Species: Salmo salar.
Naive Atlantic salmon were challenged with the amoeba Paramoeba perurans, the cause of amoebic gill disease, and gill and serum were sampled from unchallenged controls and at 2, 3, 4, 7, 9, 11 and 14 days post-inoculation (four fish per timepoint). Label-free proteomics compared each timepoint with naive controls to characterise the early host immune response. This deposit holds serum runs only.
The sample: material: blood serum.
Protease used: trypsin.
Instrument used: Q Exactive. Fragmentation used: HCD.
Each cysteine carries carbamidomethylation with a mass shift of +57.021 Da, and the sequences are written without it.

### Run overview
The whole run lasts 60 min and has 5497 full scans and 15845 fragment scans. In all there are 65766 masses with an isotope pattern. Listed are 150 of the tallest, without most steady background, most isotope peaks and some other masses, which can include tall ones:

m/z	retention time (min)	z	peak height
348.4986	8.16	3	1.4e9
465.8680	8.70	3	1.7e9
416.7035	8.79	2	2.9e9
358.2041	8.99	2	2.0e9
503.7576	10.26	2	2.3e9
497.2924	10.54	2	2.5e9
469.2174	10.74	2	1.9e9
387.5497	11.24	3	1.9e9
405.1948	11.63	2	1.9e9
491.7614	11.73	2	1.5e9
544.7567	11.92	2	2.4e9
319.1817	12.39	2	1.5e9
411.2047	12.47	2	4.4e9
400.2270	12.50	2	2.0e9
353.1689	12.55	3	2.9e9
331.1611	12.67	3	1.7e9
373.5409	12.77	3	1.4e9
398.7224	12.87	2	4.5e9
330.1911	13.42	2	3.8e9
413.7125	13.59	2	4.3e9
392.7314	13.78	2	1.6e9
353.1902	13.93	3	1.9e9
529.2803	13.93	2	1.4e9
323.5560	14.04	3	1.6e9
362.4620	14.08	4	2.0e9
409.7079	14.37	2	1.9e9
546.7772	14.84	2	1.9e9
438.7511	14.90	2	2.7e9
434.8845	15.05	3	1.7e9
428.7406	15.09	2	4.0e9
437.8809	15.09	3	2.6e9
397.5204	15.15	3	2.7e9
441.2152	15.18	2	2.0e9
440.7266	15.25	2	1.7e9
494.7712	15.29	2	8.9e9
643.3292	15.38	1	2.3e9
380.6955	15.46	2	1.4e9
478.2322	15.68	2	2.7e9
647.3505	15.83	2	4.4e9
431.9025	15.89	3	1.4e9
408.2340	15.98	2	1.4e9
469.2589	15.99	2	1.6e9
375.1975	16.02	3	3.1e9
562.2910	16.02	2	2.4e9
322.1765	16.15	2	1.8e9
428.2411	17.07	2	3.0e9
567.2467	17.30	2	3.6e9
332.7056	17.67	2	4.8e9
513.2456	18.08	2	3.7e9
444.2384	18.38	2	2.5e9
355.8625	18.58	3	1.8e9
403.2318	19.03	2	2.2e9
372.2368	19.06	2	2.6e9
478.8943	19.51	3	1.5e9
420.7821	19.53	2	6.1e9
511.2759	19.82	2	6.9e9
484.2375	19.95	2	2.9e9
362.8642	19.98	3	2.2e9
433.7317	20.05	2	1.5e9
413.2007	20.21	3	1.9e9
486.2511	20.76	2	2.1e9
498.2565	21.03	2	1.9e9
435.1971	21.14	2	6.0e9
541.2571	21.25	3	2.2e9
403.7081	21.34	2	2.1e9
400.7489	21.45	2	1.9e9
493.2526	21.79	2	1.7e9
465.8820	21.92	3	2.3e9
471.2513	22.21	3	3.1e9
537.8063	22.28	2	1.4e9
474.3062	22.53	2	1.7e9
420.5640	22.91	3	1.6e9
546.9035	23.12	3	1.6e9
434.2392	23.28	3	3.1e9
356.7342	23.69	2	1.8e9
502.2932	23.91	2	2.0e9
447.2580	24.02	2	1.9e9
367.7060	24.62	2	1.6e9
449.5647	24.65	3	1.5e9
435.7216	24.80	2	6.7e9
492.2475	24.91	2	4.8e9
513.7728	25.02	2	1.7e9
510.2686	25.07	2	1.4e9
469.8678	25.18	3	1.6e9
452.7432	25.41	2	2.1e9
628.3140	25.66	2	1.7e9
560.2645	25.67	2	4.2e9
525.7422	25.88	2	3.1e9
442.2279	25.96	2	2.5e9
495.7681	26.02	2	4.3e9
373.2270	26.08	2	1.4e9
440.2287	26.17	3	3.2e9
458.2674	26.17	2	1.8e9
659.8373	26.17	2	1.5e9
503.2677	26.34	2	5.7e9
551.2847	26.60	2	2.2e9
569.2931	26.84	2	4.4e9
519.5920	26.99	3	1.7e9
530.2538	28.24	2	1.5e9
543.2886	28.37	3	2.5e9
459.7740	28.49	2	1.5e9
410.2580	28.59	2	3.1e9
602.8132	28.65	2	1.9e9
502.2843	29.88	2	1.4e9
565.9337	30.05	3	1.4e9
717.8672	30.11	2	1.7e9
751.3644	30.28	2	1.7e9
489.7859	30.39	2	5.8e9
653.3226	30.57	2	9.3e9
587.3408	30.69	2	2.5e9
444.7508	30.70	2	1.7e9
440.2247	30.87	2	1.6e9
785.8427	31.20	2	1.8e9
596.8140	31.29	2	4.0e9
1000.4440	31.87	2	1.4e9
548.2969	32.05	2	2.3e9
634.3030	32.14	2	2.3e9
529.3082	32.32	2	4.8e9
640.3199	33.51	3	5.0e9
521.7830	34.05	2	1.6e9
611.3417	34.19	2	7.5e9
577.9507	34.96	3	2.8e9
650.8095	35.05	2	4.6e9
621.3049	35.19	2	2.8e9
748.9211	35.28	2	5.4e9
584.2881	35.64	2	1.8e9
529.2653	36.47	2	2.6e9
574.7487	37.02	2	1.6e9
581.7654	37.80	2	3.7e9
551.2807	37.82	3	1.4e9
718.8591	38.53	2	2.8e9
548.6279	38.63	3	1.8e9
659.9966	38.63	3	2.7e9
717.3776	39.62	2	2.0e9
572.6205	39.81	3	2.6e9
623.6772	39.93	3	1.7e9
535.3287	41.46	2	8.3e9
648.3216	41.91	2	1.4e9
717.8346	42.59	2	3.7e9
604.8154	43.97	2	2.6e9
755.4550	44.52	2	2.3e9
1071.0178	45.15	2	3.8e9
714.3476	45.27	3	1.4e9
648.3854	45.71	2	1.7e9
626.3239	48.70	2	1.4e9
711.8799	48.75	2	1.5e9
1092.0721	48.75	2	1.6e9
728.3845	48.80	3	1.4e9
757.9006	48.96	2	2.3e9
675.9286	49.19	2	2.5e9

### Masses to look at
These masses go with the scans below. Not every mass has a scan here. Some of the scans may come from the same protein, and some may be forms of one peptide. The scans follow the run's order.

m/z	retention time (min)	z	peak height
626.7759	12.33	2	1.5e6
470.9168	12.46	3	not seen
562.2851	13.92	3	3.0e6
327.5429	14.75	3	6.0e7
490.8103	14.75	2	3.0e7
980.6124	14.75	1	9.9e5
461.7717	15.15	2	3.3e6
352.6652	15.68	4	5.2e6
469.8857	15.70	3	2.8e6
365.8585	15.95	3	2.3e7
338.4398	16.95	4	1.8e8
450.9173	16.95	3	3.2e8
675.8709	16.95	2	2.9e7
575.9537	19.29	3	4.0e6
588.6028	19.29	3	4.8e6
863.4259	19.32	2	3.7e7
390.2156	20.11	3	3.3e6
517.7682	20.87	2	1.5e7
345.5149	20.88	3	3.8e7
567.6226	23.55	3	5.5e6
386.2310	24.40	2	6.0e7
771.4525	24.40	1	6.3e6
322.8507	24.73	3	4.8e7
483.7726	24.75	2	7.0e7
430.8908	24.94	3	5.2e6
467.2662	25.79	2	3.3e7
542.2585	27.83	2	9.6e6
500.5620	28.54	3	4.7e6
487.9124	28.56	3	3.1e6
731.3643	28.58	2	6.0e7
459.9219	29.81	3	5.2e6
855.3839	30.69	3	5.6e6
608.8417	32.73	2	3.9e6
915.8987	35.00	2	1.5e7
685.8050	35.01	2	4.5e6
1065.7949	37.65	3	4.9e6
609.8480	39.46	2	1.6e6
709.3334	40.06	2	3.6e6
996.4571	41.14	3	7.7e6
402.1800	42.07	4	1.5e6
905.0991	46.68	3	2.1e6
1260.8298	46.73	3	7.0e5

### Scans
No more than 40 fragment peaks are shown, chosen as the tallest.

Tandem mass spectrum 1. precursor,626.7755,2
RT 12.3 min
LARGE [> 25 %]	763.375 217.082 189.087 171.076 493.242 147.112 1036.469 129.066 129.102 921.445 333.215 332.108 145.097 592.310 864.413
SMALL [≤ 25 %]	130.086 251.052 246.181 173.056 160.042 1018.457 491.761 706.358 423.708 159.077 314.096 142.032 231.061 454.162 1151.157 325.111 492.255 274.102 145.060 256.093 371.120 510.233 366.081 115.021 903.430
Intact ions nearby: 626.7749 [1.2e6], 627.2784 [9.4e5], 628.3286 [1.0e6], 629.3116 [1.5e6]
Peptide matches: {"TDDGTGNVCSVK": "very strong, 99%"}
From: Meprin A subunit (mep1a.2, A0A1S3MAL5)
Peak assignments: 147.112 is y1 +K | 246.181 is y2 +V | 333.215 is y3 +S | 493.242 is y4 +C | 592.310 is y5 +V | 706.358 is y6 +N | 763.375 is y7 +G | 864.413 is y8 +T | 921.445 is y9 +G | 1036.469 is y10 +D | 217.082 is b2 +TD | 332.108 is b3 +D | 129.102 is y1-18 | 130.086 is y1-17 | 423.708 is y8-18^2 | 903.430 is y9-18 | 1018.457 is y10-18 | 510.233 is y10-17^2 | 314.096 is b3-18 | 371.120 is b4-18 | 189.087 is a2 | 145.060 is int(DG-28) | 159.077 is int(GT) | 173.056 is int(DG) | 231.061 is int(DD) | 256.093 is int(DGT-18) | 274.102 is int(DGT)

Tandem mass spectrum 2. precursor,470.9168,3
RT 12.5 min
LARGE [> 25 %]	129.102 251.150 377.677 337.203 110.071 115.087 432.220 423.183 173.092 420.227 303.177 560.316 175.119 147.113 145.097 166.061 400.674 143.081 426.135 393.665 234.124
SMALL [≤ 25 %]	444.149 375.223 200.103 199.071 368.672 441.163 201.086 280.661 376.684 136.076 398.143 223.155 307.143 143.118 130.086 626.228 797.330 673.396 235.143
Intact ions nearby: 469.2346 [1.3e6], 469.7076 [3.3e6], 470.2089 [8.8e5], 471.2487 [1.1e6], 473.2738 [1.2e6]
Peptide matches: {"LHTAEADLKEQR": "very strong, 99%"}
From: Complement C1q-like protein 2 (LOC106609001, A0A1S3SEM2)
Peak assignments: 175.119 is y1 +R | 303.177 is y2 +Q | 432.220 is y3 +E | 560.316 is y4 +K | 280.661 is y4^2 | 673.396 is y5 +L | 337.203 is y5^2 | 251.150 is b2 +LH | 223.155 is a2 | 110.071 is imm. H

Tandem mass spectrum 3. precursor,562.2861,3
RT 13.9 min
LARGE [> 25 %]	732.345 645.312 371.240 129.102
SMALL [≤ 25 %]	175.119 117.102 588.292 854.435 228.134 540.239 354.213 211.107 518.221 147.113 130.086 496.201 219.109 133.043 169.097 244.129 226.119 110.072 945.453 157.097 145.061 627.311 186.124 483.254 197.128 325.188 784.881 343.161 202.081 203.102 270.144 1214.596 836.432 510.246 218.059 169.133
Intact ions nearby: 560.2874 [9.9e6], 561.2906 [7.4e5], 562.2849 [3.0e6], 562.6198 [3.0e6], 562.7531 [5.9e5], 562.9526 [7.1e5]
Peptide matches: {"VQDKPATGGVSGGCPVR": "very strong, 99%"}
From: Fibroleukin (FGL2, B5X3Z5)
Peak assignments: 175.119 is y1 +R | 371.240 is y3 +PV | 186.124 is y3^2 | 588.292 is y5 +GC | 645.312 is y6 +G | 732.345 is y7 +S | 945.453 is y10 +GGV | 1214.596 is y13 +PAT | 228.134 is b2 +VQ | 343.161 is b3 +D | 854.435 is b9 | 354.213 is y3-17 | 784.881 is y16-17^2 | 211.107 is b2-17 | 836.432 is b9-18 | 129.102 is int(GV-28) | 145.061 is int(SG) | 157.097 is int(GV) | 169.097 is int(PA) | 169.133 is int(PV-28) | 197.128 is int(PV) | 202.081 is int(SGG) | 218.059 is int(GC) | 244.129 is int(DK) | 270.144 is int(PAT) | 483.254 is int(PATGGV) | 133.043 is imm. C(cam)

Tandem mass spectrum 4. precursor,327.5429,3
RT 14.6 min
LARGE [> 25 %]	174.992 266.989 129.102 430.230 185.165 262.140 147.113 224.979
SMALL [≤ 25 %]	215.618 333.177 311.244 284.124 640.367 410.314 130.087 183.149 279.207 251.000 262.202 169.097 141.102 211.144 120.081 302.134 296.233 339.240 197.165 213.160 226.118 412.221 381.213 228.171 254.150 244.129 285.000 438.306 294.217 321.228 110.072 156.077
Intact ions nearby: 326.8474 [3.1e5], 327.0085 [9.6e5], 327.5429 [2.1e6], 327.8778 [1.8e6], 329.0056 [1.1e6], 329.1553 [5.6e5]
Peptide matches: {"LVKPLPADK": "very strong, 99%"}
From: Saxitoxin and tetrodotoxin-binding protein 1 (LOC106611802, A0A1S3SU51)
Peak assignments: 147.113 is y1 +K | 262.140 is y2 +D | 333.177 is y3 +A | 430.230 is y4 +P | 215.618 is y4^2 | 640.367 is y6 +PL | 213.160 is b2 +LV | 438.306 is b4 +KP | 129.102 is y1-18 | 130.087 is y1-17 | 244.129 is y2-18 | 412.221 is y4-18 | 211.144 is b4-17^2 | 185.165 is a2 | 410.314 is a4 | 284.124 is int(PAD) | 339.240 is int(KPL)

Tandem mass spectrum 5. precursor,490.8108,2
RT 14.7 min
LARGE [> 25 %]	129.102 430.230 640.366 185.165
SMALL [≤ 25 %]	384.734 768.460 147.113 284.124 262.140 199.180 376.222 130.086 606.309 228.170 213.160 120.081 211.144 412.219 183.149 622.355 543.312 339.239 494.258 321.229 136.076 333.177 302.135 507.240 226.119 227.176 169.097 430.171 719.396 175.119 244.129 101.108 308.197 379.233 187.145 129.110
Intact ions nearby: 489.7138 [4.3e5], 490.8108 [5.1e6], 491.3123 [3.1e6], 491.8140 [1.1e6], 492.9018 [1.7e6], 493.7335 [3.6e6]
Same neutral mass as scan 4, at another charge and at about the same time. Shared peaks include scan 4's b2, y1, y2, y3, y4 and y6.
Peptide matches: {"LVKPLPADK": "very strong, 99%"}
From: Saxitoxin and tetrodotoxin-binding protein 1 (LOC106611802, A0A1S3SU51)
Peak assignments: 147.113 is y1 +K | 262.140 is y2 +D | 333.177 is y3 +A | 430.230 is y4 +P | 543.312 is y5 +L | 640.366 is y6 +P | 768.460 is y7 +K | 384.734 is y7^2 | 213.160 is b2 +LV | 129.102 is y1-18 | 130.086 is y1-17 | 244.129 is y2-18 | 412.219 is y4-18 | 622.355 is y6-18 | 376.222 is y7-17^2 | 211.144 is b4-17^2 | 185.165 is a2 | 169.097 is int(PA) | 228.170 is int(VK) | 284.124 is int(PAD) | 308.197 is int(PLP) | 339.239 is int(KPL) | 379.233 is int(PLPA) | 494.258 is int(PLPAD) | 101.108 is imm. K

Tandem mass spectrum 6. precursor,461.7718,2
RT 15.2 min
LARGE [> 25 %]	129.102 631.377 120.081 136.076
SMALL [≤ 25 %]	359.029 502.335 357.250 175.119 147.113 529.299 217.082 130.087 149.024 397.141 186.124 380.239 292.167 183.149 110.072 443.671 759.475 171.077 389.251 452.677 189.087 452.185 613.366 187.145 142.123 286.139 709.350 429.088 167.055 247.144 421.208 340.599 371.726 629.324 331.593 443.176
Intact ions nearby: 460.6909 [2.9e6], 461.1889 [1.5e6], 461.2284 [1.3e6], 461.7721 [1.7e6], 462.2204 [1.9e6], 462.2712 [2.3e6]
Peptide matches: {"YKELITR": "very strong, 99%"}
From: Lysozyme g (lysG, A6PZ97)
Peak assignments: 175.119 is y1 +R | 389.251 is y3 +IT | 502.335 is y4 +L | 631.377 is y5 +E | 759.475 is y6 +K | 380.239 is y6^2 | 292.167 is b2 +YK | 421.208 is b3 +E | 613.366 is y5-18 | 371.726 is y6-17^2 | 136.076 is imm. Y

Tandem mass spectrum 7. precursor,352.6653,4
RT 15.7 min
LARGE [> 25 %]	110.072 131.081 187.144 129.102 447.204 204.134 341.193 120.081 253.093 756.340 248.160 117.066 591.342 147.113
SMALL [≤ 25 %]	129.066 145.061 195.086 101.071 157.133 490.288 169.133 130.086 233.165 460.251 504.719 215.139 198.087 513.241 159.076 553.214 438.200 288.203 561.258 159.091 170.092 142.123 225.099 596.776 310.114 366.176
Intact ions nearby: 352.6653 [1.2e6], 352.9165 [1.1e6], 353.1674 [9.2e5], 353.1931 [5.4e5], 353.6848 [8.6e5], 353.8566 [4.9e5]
Peptide matches: {"AGSALDHGWGDHGK": "very strong, 99%"}
From: Lysozyme g (lysG, A6PZ97)
Peak assignments: 147.113 is y1 +K | 204.134 is y2 +G | 341.193 is y3 +H | 513.241 is y5 +GD | 756.340 is y7 +GW | 447.204 is y8^2 +H | 504.719 is y9^2 +D | 561.258 is y10^2 +L | 596.776 is y11^2 +A | 129.066 is b2 +AG | 129.102 is y1-18 | 130.086 is y1-17 | 438.200 is y8-18^2 | 198.087 is b3-18 | 101.071 is a2 | 117.066 is int(GS-28) | 131.081 is int(SA-28) | 145.061 is int(GS) | 159.076 is int(SA) | 195.086 is int(HG) | 225.099 is int(DH-28) | 253.093 is int(DH) | 310.114 is int(DHG) | 366.176 is int(LDH) | 110.072 is imm. H | 159.091 is imm. W

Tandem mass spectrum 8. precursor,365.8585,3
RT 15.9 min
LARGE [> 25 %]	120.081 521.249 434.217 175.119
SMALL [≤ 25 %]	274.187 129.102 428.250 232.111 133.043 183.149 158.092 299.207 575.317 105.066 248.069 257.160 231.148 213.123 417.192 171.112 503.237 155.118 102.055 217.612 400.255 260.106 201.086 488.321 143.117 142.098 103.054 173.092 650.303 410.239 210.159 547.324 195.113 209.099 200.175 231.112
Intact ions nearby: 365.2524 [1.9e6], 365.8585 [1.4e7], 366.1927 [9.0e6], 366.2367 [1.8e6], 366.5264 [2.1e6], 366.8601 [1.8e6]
Peptide matches: {"QLVSFMGASR": "very weak, 25%", "VTGGLFNMTR": "very weak, 10%", "something unlisted": "moderate, 65%"}
From: Zinc finger matrin-type protein 3 (LOC106613932, A0A1S3T6L1), if the peptide is right
Peak assignments for the leading candidate: 175.119 is y1 +R | 521.249 is y5 | 428.250 is b4 | 575.317 is b5 +F | 158.092 is y1-17 | 503.237 is y5-18 | 650.303 is y6-18 | 410.239 is b4-18 | 400.255 is a4 | 547.324 is a5 | 260.106 is int(MGA) | 120.081 is imm. F

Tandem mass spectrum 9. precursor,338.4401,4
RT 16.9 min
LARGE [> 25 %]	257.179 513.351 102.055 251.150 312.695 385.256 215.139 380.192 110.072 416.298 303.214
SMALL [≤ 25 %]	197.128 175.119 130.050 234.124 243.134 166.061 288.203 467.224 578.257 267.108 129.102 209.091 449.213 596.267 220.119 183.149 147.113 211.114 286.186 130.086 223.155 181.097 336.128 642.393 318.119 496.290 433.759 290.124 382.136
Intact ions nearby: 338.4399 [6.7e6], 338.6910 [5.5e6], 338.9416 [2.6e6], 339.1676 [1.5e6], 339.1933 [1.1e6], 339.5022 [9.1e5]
Peptide matches: {"LHESELEPIRK": "very strong, 99%"}
From: Saxitoxin and tetrodotoxin-binding protein 1 (LOC106611802, A0A1S3SU51)
Peak assignments: 147.113 is y1 +K | 303.214 is y2 +R | 416.298 is y3 +I | 513.351 is y4 +P | 257.179 is y4^2 | 642.393 is y5 +E | 251.150 is b2 +LH | 380.192 is b3 +E | 467.224 is b4 +S | 596.267 is b5 +E | 129.102 is y1-18 | 130.086 is y1-17 | 286.186 is y2-17 | 312.695 is y5-18^2 | 433.759 is y7-18^2 | 449.213 is b4-18 | 578.257 is b5-18 | 223.155 is a2 | 215.139 is int(EL-28) | 243.134 is int(EL) | 267.108 is int(HE) | 496.290 is int(EPIR) | 102.055 is imm. E | 110.072 is imm. H

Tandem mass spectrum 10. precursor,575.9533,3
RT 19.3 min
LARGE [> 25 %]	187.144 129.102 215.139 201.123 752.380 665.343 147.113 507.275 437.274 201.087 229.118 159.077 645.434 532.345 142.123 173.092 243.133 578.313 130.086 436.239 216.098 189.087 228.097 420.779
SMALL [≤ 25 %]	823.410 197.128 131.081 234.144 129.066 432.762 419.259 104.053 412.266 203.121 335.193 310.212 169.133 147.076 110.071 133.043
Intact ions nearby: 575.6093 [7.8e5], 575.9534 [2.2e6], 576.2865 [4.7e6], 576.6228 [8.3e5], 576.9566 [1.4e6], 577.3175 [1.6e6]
Peptide matches: {"LTLESQGSSASSAATTSK": "very strong, 99%"}
From: Fibrinogen alpha chain isoform X1 (fga, A0A1S3SBW9)
Peak assignments: 147.113 is y1 +K | 234.144 is y2 +S | 335.193 is y3 +T | 436.239 is y4 +T | 507.275 is y5 +A | 578.313 is y6 +A | 665.343 is y7 +S | 752.380 is y8 +S | 823.410 is y9 +A | 215.139 is b2 +LT | 129.102 is y1-18 | 130.086 is y1-17 | 197.128 is b2-18 | 310.212 is b3-18 | 187.144 is a2 | 131.081 is int(SA-28) | 159.077 is int(SA) | 173.092 is int(AT) | 189.087 is int(TS) | 216.098 is int(SQ) | 243.133 is int(LE)

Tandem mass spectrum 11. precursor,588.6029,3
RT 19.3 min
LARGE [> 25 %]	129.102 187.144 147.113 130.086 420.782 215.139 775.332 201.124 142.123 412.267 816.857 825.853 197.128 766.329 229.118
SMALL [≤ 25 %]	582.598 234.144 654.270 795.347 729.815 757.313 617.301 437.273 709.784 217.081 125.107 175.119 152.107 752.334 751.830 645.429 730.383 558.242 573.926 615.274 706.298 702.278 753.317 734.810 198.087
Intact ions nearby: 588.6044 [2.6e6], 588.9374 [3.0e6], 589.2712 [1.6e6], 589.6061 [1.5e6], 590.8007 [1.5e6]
Peptide matches: {"LTLESQGSSASSAATTSK with a calcium ion in place of two protons (+37.947 Da); the site is not settled": "weak, 40%", "something unlisted": "weak, 60%"}
From: Fibrinogen alpha chain isoform X1 (fga, A0A1S3SBW9), if the peptide is right
Peak assignments: 147.113 is y1 +K | 234.144 is y2 +S | 775.332 is y16^2 | 825.853 is y17^2 +T | 215.139 is b2 +LT | 129.102 is y1-18 | 130.086 is y1-17 | 709.784 is y15-18^2 | 766.329 is y16-18^2 | 816.857 is y17-18^2 | 197.128 is b2-18 | 187.144 is a2 | 582.598 is precursor-18^3

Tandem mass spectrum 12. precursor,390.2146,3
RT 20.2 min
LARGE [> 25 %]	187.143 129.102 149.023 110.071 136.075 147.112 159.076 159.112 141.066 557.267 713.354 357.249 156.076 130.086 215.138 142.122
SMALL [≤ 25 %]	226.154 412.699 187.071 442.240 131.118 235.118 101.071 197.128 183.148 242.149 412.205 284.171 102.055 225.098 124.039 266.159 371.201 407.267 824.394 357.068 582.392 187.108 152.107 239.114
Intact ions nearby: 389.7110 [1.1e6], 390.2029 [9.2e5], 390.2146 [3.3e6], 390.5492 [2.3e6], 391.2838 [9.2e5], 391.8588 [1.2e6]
Peptide matches: {"LTLQGVDASHK": "very strong, 99%"}
From: Lysozyme g (lysG, A6PZ97)
Peak assignments: 147.112 is y1 +K | 284.171 is y2 +H | 371.201 is y3 +S | 442.240 is y4 +A | 557.267 is y5 +D | 713.354 is y7 +GV | 215.138 is b2 +LT | 129.102 is y1-18 | 130.086 is y1-17 | 266.159 is y2-18 | 824.394 is y8-17 | 412.205 is y8-18^2 | 412.699 is y8-17^2 | 197.128 is b2-18 | 187.143 is a2 | 141.066 is int(AS-18) | 159.076 is int(AS) | 187.071 is int(DA) | 225.098 is int(SH) | 242.149 is int(LQ) | 101.071 is imm. Q | 110.071 is imm. H

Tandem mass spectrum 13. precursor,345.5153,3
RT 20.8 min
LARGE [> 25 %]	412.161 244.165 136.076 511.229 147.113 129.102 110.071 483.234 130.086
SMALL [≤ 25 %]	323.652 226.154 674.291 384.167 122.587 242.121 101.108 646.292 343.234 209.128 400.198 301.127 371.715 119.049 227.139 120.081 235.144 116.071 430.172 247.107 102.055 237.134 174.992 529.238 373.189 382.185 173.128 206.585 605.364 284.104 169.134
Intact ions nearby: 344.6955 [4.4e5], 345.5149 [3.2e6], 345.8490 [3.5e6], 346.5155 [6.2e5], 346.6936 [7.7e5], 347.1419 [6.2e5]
Peptide matches: {"EYHVYVPK": "very strong, 99%"}
From: Thyroxine-binding globulin (LOC106585699, A0A1S3PJY5)
Peak assignments: 147.113 is y1 +K | 244.165 is y2 +P | 122.587 is y2^2 | 343.234 is y3 +V | 605.364 is y5 +VY | 371.715 is y6^2 +H | 430.172 is b3 +EYH | 529.238 is b4 +V | 129.102 is y1-18 | 130.086 is y1-17 | 226.154 is y2-18 | 227.139 is y2-17 | 412.161 is b3-18 | 206.585 is b3-18^2 | 511.229 is b4-18 | 674.291 is b5-18 | 102.055 is a1 | 237.134 is int(HV) | 301.127 is int(YH) | 400.198 is int(YHV) | 101.108 is imm. K | 110.071 is imm. H | 136.076 is imm. Y

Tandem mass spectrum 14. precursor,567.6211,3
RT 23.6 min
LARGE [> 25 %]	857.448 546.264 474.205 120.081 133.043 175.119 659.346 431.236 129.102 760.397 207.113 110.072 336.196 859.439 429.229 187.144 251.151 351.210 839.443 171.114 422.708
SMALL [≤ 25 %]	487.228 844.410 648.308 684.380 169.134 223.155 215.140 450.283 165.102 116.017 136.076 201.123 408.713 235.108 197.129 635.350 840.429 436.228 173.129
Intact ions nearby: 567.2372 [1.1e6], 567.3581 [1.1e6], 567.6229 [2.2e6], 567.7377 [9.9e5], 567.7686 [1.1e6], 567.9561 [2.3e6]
Peptide matches: {"KAHISFCPTLDQQR": "very strong, 99%"}
From: Inter-alpha-trypsin inhibitor heavy chain H3 (LOC106582936, A0A1S3P3C3)
Peak assignments: 175.119 is y1 +R | 431.236 is y3 +QQ | 546.264 is y4 +D | 659.346 is y5 +L | 760.397 is y6 +T | 857.448 is y7 +P | 429.229 is y7^2 | 450.283 is b4 | 684.380 is b6 +SF | 844.410 is b7 +C | 422.708 is b7^2 | 839.443 is y7-18 | 840.429 is y7-17 | 173.129 is int(IS-28) | 187.144 is int(TL-28) | 197.129 is int(TL-18) | 201.123 is int(IS) | 207.113 is int(SF-28) | 215.140 is int(TL) | 223.155 is int(HI-28) | 235.108 is int(SF) | 251.151 is int(HI) | 110.072 is imm. H | 120.081 is imm. F | 133.043 is imm. C(cam)

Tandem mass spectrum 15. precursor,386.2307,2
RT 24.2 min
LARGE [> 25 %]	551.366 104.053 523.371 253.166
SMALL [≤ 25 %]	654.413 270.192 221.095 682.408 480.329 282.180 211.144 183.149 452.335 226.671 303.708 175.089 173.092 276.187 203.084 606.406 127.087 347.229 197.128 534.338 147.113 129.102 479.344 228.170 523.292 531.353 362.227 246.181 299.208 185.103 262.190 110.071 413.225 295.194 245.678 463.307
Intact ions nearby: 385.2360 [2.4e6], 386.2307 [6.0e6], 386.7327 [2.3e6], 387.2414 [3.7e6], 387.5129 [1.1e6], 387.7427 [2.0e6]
Peptide matches: {"IRPLAMA": "strong, 95%"}
From: Fibrinogen alpha chain isoform X1 (fga, A0A1S3SBW9)
Peak assignments: 221.095 is y2 +MA | 270.192 is b2 +IR | 480.329 is b4 +PL | 551.366 is b5 +A | 276.187 is b5^2 | 682.408 is b6 +M | 203.084 is y2-18 | 253.166 is b2-17 | 463.307 is b4-17 | 534.338 is b5-17 | 452.335 is a4 | 523.371 is a5 | 654.413 is a6 | 183.149 is int(PL-28) | 211.144 is int(PL) | 282.180 is int(PLA) | 413.225 is int(PLAM) | 104.053 is imm. M

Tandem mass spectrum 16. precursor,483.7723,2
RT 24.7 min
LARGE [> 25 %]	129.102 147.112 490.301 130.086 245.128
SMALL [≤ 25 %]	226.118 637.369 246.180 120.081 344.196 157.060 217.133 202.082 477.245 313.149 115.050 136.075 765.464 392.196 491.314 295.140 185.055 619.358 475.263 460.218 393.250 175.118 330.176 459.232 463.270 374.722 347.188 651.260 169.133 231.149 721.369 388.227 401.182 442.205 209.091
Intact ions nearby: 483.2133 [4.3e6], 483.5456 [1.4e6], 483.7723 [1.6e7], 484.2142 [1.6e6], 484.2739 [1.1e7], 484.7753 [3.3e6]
Peptide matches: {"SNKFPFVK": "very strong, 99%"}
From: Plasma protease C1 inhibitor isoform X1 (LOC106609962, A0ABM3F5N5)
Peak assignments: 147.112 is y1 +K | 246.180 is y2 +V | 393.250 is y3 +F | 490.301 is y4 +P | 637.369 is y5 +F | 765.464 is y6 +K | 202.082 is b2 +SN | 330.176 is b3 +K | 477.245 is b4 +F | 721.369 is b6 +PF | 129.102 is y1-18 | 130.086 is y1-17 | 374.722 is y6-17^2 | 185.055 is b2-17 | 313.149 is b3-17 | 459.232 is b4-18 | 460.218 is b4-17 | 475.263 is precursor-17^2 | 217.133 is int(FP-28) | 245.128 is int(FP) | 344.196 is int(PFV) | 392.196 is int(FPF) | 120.081 is imm. F

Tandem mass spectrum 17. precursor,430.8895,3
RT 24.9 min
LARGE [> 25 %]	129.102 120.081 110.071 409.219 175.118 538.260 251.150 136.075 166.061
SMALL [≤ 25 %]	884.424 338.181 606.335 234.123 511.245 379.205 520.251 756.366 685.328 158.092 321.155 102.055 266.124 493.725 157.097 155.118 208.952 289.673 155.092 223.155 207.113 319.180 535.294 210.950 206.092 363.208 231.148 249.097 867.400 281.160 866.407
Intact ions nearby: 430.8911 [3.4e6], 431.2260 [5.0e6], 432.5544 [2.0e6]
Peptide matches: {"GVIHQAFEAYR": "very strong, 99%"}
From: Meprin A subunit (mep1a.2, A0A1S3MAL5)
Peak assignments: 175.118 is y1 +R | 338.181 is y2 +Y | 409.219 is y3 +A | 538.260 is y4 +E | 685.328 is y5 +F | 756.366 is y6 +A | 884.424 is y7 +Q | 511.245 is y8^2 +H | 157.097 is b2 +GV | 535.294 is b5 +IHQ | 606.335 is b6 +A | 158.092 is y1-17 | 321.155 is y2-17 | 520.251 is y4-18 | 866.407 is y7-18 | 867.400 is y7-17 | 129.102 is a2 | 223.155 is int(IH-28) | 251.150 is int(IH) | 266.124 is int(HQ) | 379.205 is int(IHQ) | 102.055 is imm. E | 110.071 is imm. H | 120.081 is imm. F | 136.075 is imm. Y

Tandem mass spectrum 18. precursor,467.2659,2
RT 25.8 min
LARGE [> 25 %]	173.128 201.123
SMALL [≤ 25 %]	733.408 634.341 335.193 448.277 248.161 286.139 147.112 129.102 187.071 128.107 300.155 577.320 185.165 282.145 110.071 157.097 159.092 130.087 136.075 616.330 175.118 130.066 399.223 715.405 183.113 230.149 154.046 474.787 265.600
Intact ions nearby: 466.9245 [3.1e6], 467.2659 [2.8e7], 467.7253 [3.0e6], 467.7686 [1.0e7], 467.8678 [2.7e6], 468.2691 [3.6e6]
Peptide matches: {"SLVGELSTK": "very strong, 99%"}
From: Complement C1q-like protein 2 (LOC106609001, A0A1S3SEM2)
Peak assignments: 147.112 is y1 +K | 248.161 is y2 +T | 335.193 is y3 +S | 448.277 is y4 +L | 577.320 is y5 +E | 634.341 is y6 +G | 733.408 is y7 +V | 201.123 is b2 +SL | 129.102 is y1-18 | 130.087 is y1-17 | 230.149 is y2-18 | 616.330 is y6-18 | 715.405 is y7-18 | 183.113 is b2-18 | 173.128 is a2 | 157.097 is int(VG) | 187.071 is int(GE) | 282.145 is int(GEL-18) | 286.139 is int(VGE) | 300.155 is int(GEL) | 399.223 is int(LVGE)

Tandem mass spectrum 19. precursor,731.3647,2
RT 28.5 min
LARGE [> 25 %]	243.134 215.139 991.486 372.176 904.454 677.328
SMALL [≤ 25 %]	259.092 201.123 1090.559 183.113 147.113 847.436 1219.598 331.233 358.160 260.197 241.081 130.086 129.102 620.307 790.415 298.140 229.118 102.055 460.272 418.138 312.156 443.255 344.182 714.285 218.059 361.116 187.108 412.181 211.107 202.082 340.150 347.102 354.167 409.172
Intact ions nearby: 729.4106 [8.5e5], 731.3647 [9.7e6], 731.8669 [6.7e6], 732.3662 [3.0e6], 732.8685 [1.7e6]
Peptide matches: {"IEEVSGGLGCEALK": "very strong, 99%"}
From: Fibrinogen alpha chain isoform X1 (fga, A0A1S3SBW9)
Peak assignments: 147.113 is y1 +K | 260.197 is y2 +L | 331.233 is y3 +A | 460.272 is y4 +E | 620.307 is y5 +C | 677.328 is y6 +G | 790.415 is y7 +L | 847.436 is y8 +G | 904.454 is y9 +G | 991.486 is y10 +S | 1090.559 is y11 +V | 1219.598 is y12 +E | 243.134 is b2 +IE | 372.176 is b3 +E | 129.102 is y1-18 | 130.086 is y1-17 | 354.167 is b3-18 | 215.139 is a2 | 344.182 is a3 | 187.108 is int(VS) | 201.123 is int(EV-28) | 202.082 is int(SGG) | 211.107 is int(EV-18) | 218.059 is int(GC) | 229.118 is int(EV) | 241.081 is int(EE-18) | 259.092 is int(EE) | 340.150 is int(EEV-18) | 347.102 is int(GCE) | 358.160 is int(EEV) | 361.116 is int(CEA) | 418.138 is int(GCEA) | 102.055 is imm. E

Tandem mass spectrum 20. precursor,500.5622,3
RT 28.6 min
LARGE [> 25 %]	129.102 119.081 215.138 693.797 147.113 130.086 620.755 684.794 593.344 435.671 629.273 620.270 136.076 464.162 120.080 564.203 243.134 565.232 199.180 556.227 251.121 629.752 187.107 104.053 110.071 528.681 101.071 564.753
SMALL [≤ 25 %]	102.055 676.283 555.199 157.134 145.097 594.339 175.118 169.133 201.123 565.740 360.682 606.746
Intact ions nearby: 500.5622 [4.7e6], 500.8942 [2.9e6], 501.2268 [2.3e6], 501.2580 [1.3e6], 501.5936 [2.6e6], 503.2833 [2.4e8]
Peptide matches: {"IEEVSGGLGCEALK + a calcium ion in place of two protons (+37.947 Da) (site open)": "weak, 40%", "something unlisted": "weak, 60%"}
From: Fibrinogen alpha chain isoform X1 (fga, A0A1S3SBW9), if the peptide is right
Peak assignments: 147.113 is y1 +K | 564.753 is y11^2 | 629.273 is y12^2 +E | 693.797 is y13^2 +E | 243.134 is b2 +IE | 129.102 is y1-18 | 130.086 is y1-17 | 620.270 is y12-18^2 | 684.794 is y13-18^2 | 215.138 is a2 | 102.055 is imm. E

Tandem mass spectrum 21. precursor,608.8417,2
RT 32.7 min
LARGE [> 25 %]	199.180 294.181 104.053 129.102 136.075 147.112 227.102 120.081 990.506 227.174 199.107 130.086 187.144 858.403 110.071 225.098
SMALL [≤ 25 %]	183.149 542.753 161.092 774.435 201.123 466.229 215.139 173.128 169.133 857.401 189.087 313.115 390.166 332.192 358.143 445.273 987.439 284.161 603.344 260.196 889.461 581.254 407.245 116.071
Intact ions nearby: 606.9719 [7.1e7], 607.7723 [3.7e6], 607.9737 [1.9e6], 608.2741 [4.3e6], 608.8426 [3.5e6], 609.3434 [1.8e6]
Peptide matches: {"ILTDSLELNAK": "very strong, 99%"}
From: Meprin A subunit (mep1a.2, A0A1S3MAL5)
Peak assignments: 147.112 is y1 +K | 332.192 is y3 +NA | 445.273 is y4 +L | 774.435 is y7 +SLE | 889.461 is y8 +D | 990.506 is y9 +T | 227.174 is b2 +IL | 129.102 is y1-18 | 130.086 is y1-17 | 201.123 is y2-17 | 199.180 is a2

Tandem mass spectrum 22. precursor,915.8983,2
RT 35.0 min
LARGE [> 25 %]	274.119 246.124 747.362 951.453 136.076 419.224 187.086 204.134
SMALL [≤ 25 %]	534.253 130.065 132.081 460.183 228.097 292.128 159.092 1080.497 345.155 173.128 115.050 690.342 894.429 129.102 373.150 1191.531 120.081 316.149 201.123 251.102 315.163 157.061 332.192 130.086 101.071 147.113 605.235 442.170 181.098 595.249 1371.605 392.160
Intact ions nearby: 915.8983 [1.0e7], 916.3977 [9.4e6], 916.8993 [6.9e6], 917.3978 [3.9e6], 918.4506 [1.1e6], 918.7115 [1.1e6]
Peptide matches: {"SWADYQEGFGGVDSQGK": "very strong, 99%"}
From: Fibrinogen alpha chain isoform X1 (fga, A0A1S3SBW9)
Peak assignments: 147.113 is y1 +K | 204.134 is y2 +G | 332.192 is y3 +Q | 419.224 is y4 +S | 534.253 is y5 +D | 690.342 is y7 +GV | 747.362 is y8 +G | 894.429 is y9 +F | 951.453 is y10 +G | 1080.497 is y11 +E | 1371.605 is y13 +YQ | 274.119 is b2 +SW | 345.155 is b3 +A | 460.183 is b4 +D | 129.102 is y1-18 | 130.086 is y1-17 | 315.163 is y3-17 | 1191.531 is y12-17 | 442.170 is b4-18 | 605.235 is b5-18 | 246.124 is a2 | 115.050 is int(GG) | 292.128 is int(YQ) | 373.150 is int(WAD) | 101.071 is imm. Q | 120.081 is imm. F | 136.076 is imm. Y | 159.092 is imm. W

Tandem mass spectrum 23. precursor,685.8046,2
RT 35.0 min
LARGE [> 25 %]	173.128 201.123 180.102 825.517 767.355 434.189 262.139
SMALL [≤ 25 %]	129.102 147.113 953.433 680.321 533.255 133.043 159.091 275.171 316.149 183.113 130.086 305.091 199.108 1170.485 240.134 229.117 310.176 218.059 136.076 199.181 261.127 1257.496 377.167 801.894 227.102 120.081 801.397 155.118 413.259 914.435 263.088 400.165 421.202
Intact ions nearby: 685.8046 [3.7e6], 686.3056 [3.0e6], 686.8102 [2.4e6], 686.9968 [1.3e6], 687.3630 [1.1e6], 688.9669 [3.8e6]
Peptide matches: {"LSGCWSFVGDDK": "very strong, 99%"}
From: Meprin A subunit (mep1a.2, A0A1S3MAL5)
Peak assignments: 147.113 is y1 +K | 262.139 is y2 +D | 377.167 is y3 +D | 434.189 is y4 +G | 533.255 is y5 +V | 680.321 is y6 +F | 767.355 is y7 +S | 953.433 is y8 +W | 1170.485 is y10 +GC | 201.123 is b2 +LS | 129.102 is y1-18 | 130.086 is y1-17 | 183.113 is b2-18 | 240.134 is b3-18 | 400.165 is b4-18 | 173.128 is a2 | 218.059 is int(GC) | 305.091 is int(SGC) | 120.081 is imm. F | 133.043 is imm. C(cam) | 159.091 is imm. W

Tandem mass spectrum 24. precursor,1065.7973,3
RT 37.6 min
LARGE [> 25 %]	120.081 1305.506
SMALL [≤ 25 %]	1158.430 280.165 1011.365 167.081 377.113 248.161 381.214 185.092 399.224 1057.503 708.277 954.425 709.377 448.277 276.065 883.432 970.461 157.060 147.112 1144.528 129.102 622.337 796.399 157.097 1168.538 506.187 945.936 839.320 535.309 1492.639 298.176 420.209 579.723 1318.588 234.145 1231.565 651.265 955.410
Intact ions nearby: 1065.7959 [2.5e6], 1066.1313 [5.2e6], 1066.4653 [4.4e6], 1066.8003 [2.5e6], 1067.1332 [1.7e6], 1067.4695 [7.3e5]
Peptide matches: {"HGGGGGGGGGGMGDFFPSLTSSSSSSSSSSSSSLTK": "very strong, 99%"}
From: Fibrinogen alpha chain isoform X1 (fga, A0A1S3SBW9)
Peak assignments: 147.112 is y1 +K | 248.161 is y2 +T | 448.277 is y4 +SL | 535.309 is y5 +S | 622.337 is y6 +S | 709.377 is y7 +S | 796.399 is y8 +S | 883.432 is y9 +S | 970.461 is y10 +S | 1057.503 is y11 +S | 1144.528 is y12 +S | 1231.565 is y13 +S | 1318.588 is y14 +S | 1492.639 is y16 +SS | 945.936 is y20^2 | 651.265 is b10 | 708.277 is b11 +G | 839.320 is b12 +M | 1011.365 is b14 +GD | 506.187 is b14^2 | 1158.430 is b15 +F | 579.723 is b15^2 | 1305.506 is b16 +F | 129.102 is y1-18 | 157.097 is int(PS-28) | 167.081 is int(PS-18) | 185.092 is int(PS) | 280.165 is int(PSL-18) | 298.176 is int(PSL) | 399.224 is int(PSLT) | 120.081 is imm. F

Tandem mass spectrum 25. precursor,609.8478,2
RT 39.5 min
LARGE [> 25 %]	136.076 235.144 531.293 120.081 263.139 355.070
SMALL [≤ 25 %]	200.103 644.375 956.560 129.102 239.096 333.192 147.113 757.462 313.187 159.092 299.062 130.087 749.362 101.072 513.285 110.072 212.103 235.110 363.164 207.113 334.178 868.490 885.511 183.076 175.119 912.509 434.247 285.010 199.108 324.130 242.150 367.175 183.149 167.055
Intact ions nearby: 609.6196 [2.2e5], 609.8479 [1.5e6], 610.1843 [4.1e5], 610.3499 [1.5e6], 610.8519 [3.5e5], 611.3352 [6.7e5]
Peptide matches: {"VYAQILPTWK": "very strong, 99%"}
From: Phospholipase A and acyltransferase 1 isoform X1 (TIG3, B5X783)
Peak assignments: 147.113 is y1 +K | 333.192 is y2 +W | 531.293 is y4 +PT | 644.375 is y5 +L | 757.462 is y6 +I | 956.560 is y8 +AQ | 263.139 is b2 +VY | 334.178 is b3 +A | 129.102 is y1-18 | 130.087 is y1-17 | 513.285 is y4-18 | 868.490 is b8-18 | 235.144 is a2 | 199.108 is int(PT) | 200.103 is int(AQ) | 207.113 is int(YA-28) | 235.110 is int(YA) | 242.150 is int(QI) | 313.187 is int(AQI) | 363.164 is int(YAQ) | 101.072 is imm. Q | 136.076 is imm. Y | 159.092 is imm. W

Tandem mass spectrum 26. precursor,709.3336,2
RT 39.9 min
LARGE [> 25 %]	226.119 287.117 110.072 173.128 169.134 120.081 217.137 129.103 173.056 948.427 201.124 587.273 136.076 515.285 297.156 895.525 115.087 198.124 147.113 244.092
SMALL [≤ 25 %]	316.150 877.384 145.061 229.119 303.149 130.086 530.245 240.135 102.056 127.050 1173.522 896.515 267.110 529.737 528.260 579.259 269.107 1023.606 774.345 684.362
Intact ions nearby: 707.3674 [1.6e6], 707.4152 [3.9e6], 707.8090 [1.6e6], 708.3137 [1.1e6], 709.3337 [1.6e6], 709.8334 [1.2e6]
Peptide matches: no peptide assigned

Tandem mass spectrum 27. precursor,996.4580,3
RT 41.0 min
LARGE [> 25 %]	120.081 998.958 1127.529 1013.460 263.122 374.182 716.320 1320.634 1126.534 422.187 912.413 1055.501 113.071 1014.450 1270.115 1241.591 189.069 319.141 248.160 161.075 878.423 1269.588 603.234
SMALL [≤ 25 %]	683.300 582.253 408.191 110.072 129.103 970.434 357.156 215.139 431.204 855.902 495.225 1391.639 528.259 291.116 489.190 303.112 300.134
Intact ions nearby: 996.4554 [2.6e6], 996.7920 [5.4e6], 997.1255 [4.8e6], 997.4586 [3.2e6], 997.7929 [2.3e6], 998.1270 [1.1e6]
Peptide matches: {"GMGGFGGGLGSLGGGDFATAGHLTTQTSSCTK": "very strong, 99%"}
From: Fibrinogen alpha chain isoform X1 (fga, A0A1S3SBW9)
Peak assignments: 248.160 is y2 +TK | 408.191 is y3 +C | 495.225 is y4 +S | 582.253 is y5 +S | 683.300 is y6 +T | 912.413 is y8 +TQ | 1013.460 is y9 +T | 1126.534 is y10 +L | 1320.634 is y12 +GH | 1391.639 is y13 +A | 855.902 is y16^2 +FAT | 970.434 is y19^2 +GGD | 998.958 is y20^2 +G | 1055.501 is y21^2 +L | 1127.529 is y23^2 +GS | 1269.588 is y27^2 | 189.069 is b2 +GM | 303.112 is b4 +GG | 129.103 is y1-18 | 489.190 is b6-18 | 603.234 is b8-18 | 716.320 is b9-18 | 161.075 is a2 | 215.139 is int(LT) | 319.141 is int(GGFG) | 110.072 is imm. H | 120.081 is imm. F

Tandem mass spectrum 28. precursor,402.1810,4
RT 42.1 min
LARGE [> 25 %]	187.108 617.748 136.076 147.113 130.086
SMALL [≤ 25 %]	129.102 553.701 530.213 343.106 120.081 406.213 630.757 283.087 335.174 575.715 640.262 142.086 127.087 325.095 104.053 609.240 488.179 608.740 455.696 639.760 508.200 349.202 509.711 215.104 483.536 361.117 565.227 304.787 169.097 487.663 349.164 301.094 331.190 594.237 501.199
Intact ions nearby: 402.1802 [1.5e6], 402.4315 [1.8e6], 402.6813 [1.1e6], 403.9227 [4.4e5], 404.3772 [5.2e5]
Peptide matches: unknown

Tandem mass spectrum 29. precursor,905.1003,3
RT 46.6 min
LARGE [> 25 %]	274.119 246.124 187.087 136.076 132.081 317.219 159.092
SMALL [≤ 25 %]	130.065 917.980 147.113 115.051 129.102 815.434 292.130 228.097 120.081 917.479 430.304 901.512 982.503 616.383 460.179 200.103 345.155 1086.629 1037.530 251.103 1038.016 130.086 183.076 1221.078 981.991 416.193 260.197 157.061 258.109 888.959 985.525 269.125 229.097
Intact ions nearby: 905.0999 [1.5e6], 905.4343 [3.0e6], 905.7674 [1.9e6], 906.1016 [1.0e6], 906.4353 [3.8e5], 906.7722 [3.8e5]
Compared with scan 22, this peptide measures about 882.50 Da heavier. The peaks in common include that scan's b2, b3, b4 and y1. Shifted by that mass: that scan's y2 to 1086.629 (y10 here).
Peptide matches: {"SWADYQEGFGGVDSQGKGEVWLGLK": "very strong, 99%"}
From: Fibrinogen alpha chain isoform X1 (fga, A0A1S3SBW9)
Peak assignments: 147.113 is y1 +K | 260.197 is y2 +L | 317.219 is y3 +G | 430.304 is y4 +L | 616.383 is y5 +W | 901.512 is y8 +GEV | 1086.629 is y10 +GK | 815.434 is y16^2 | 888.959 is y17^2 +F | 917.479 is y18^2 +G | 981.991 is y19^2 +E | 274.119 is b2 +SW | 345.155 is b3 +A | 460.179 is b4 +D | 129.102 is y1-18 | 130.086 is y1-17 | 246.124 is a2 | 115.051 is int(GG) | 258.109 is int(QE) | 292.130 is int(YQ) | 120.081 is imm. F | 136.076 is imm. Y | 159.092 is imm. W | 917.980 is y18^2 isotope

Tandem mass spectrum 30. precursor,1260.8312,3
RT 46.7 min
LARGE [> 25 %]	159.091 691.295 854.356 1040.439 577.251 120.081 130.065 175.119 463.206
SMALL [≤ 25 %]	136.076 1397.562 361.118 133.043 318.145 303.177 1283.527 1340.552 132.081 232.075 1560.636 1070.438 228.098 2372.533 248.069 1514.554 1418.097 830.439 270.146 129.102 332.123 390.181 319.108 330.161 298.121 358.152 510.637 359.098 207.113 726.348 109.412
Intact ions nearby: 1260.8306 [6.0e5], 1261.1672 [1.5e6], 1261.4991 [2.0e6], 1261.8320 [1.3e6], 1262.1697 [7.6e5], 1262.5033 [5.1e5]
Peptide matches: {"FSTFDKDNDQWEESCAEMYGGGWWYNNCQR": "strong, 90%"}
From: Fibrinogen alpha chain isoform X1 (fga, A0A1S3SBW9)
Peak assignments: 175.119 is y1 +R | 303.177 is y2 +Q | 463.206 is y3 +C | 577.251 is y4 +N | 691.295 is y5 +N | 854.356 is y6 +Y | 1040.439 is y7 +W | 1283.527 is y9 +GW | 1340.552 is y10 +G | 1397.562 is y11 +G | 1560.636 is y12 +Y | 726.348 is b6 | 1070.438 is b9 +DND | 318.145 is b3-18 | 207.113 is a2 | 232.075 is int(CA) | 248.069 is int(SC) | 319.108 is int(SCA) | 358.152 is int(GGGW) | 361.118 is int(CAE) | 120.081 is imm. F | 133.043 is imm. C(cam) | 136.076 is imm. Y | 159.091 is imm. W

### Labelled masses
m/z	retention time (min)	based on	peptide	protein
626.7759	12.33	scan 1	TDDGTGNVCSVK	mep1a.2
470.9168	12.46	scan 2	LHTAEADLKEQR	Complement C1q-like protein 2 (A0A1S3SEM2)
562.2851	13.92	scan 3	VQDKPATGGVSGGCPVR	FGL2
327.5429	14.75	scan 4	LVKPLPADK	Saxitoxin and tetrodotoxin-binding protein 1 (A0A1S3SU51)
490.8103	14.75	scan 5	LVKPLPADK	Saxitoxin and tetrodotoxin-binding protein 1 (A0A1S3SU51)
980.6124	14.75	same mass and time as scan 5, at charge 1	LVKPLPADK	Saxitoxin and tetrodotoxin-binding protein 1 (A0A1S3SU51)
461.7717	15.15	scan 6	YKELITR	lysG
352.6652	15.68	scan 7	AGSALDHGWGDHGK	lysG
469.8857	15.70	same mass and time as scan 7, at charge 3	AGSALDHGWGDHGK	lysG
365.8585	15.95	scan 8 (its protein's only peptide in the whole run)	QLVSFMGASR (only a guess)	Zinc finger matrin-type protein 3 (A0A1S3T6L1), if the peptide is right (rests on one peptide)
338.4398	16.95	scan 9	LHESELEPIRK	Saxitoxin and tetrodotoxin-binding protein 1 (A0A1S3SU51)
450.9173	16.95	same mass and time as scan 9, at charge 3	LHESELEPIRK	Saxitoxin and tetrodotoxin-binding protein 1 (A0A1S3SU51)
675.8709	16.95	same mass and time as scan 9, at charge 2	LHESELEPIRK	Saxitoxin and tetrodotoxin-binding protein 1 (A0A1S3SU51)
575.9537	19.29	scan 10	LTLESQGSSASSAATTSK	fga
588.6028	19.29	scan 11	LTLESQGSSASSAATTSK with a calcium ion in place of two protons (+37.947 Da); the site is not settled (only a guess)	fga, if the peptide is right
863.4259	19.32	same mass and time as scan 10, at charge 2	LTLESQGSSASSAATTSK	fga
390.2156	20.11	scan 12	LTLQGVDASHK	lysG
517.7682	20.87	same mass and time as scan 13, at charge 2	EYHVYVPK	Thyroxine-binding globulin (A0A1S3PJY5)
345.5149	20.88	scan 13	EYHVYVPK	Thyroxine-binding globulin (A0A1S3PJY5)
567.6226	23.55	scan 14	KAHISFCPTLDQQR	Inter-alpha-trypsin inhibitor heavy chain H3 (A0A1S3P3C3)
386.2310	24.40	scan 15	IRPLAMA	fga
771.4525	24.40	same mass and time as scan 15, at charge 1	IRPLAMA	fga
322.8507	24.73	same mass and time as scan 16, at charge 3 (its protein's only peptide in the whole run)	SNKFPFVK	Plasma protease C1 inhibitor isoform X1 (A0ABM3F5N5) (rests on one peptide)
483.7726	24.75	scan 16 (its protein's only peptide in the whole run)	SNKFPFVK	Plasma protease C1 inhibitor isoform X1 (A0ABM3F5N5) (rests on one peptide)
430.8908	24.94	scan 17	GVIHQAFEAYR	mep1a.2
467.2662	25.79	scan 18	SLVGELSTK	Complement C1q-like protein 2 (A0A1S3SEM2)
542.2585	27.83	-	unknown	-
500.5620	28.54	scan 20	IEEVSGGLGCEALK and a calcium ion in place of two protons (+37.947 Da), position not fixed by the fragments (only a guess)	fga, if the peptide is right
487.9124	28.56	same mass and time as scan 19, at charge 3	IEEVSGGLGCEALK	fga
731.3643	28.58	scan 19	IEEVSGGLGCEALK	fga
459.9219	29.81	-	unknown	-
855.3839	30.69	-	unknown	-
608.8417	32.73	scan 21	ILTDSLELNAK	mep1a.2
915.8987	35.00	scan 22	SWADYQEGFGGVDSQGK	fga
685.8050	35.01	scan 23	LSGCWSFVGDDK	mep1a.2
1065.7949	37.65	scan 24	HGGGGGGGGGGMGDFFPSLTSSSSSSSSSSSSSLTK	fga
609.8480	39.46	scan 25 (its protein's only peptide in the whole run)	VYAQILPTWK	TIG3 (rests on one peptide)
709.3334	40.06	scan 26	unknown	-
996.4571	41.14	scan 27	GMGGFGGGLGSLGGGDFATAGHLTTQTSSCTK	fga
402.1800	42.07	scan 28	unknown	-
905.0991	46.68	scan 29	SWADYQEGFGGVDSQGKGEVWLGLK	fga
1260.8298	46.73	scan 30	FSTFDKDNDQWEESCAEMYGGGWWYNNCQR	fga

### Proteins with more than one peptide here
- Scans 1, 17, 21 and 23: 4 peptides of Meprin A subunit (mep1a.2, A0A1S3MAL5). These scans cover residues 81-102, 124-135 and 362-373 of its 709 residues.
- Scans 2 and 18: 2 peptides of Complement C1q-like protein 2 (LOC106609001, A0A1S3SEM2). These scans cover residues 40-60 of its 211 residues.
- Scans 4, 5 and 9: 2 peptides of Saxitoxin and tetrodotoxin-binding protein 1 (LOC106611802, A0A1S3SU51). These scans cover residues 37-45 and 166-176 of its 207 residues.
- Scans 6, 7 and 12: 3 peptides of Lysozyme g (lysG, A6PZ97). These scans cover residues 41-51, 63-69 and 91-104 of its 200 residues.
- Scans 10, 15, 19, 22, 24, 27, 29 and 30: 8 peptides of Fibrinogen alpha chain isoform X1 (fga, A0A1S3SBW9). These scans cover residues 256-273, 326-357, 374-423, 555-579, 659-688 and 734-740 of its 740 residues. Scans 11 and 20 may belong here too.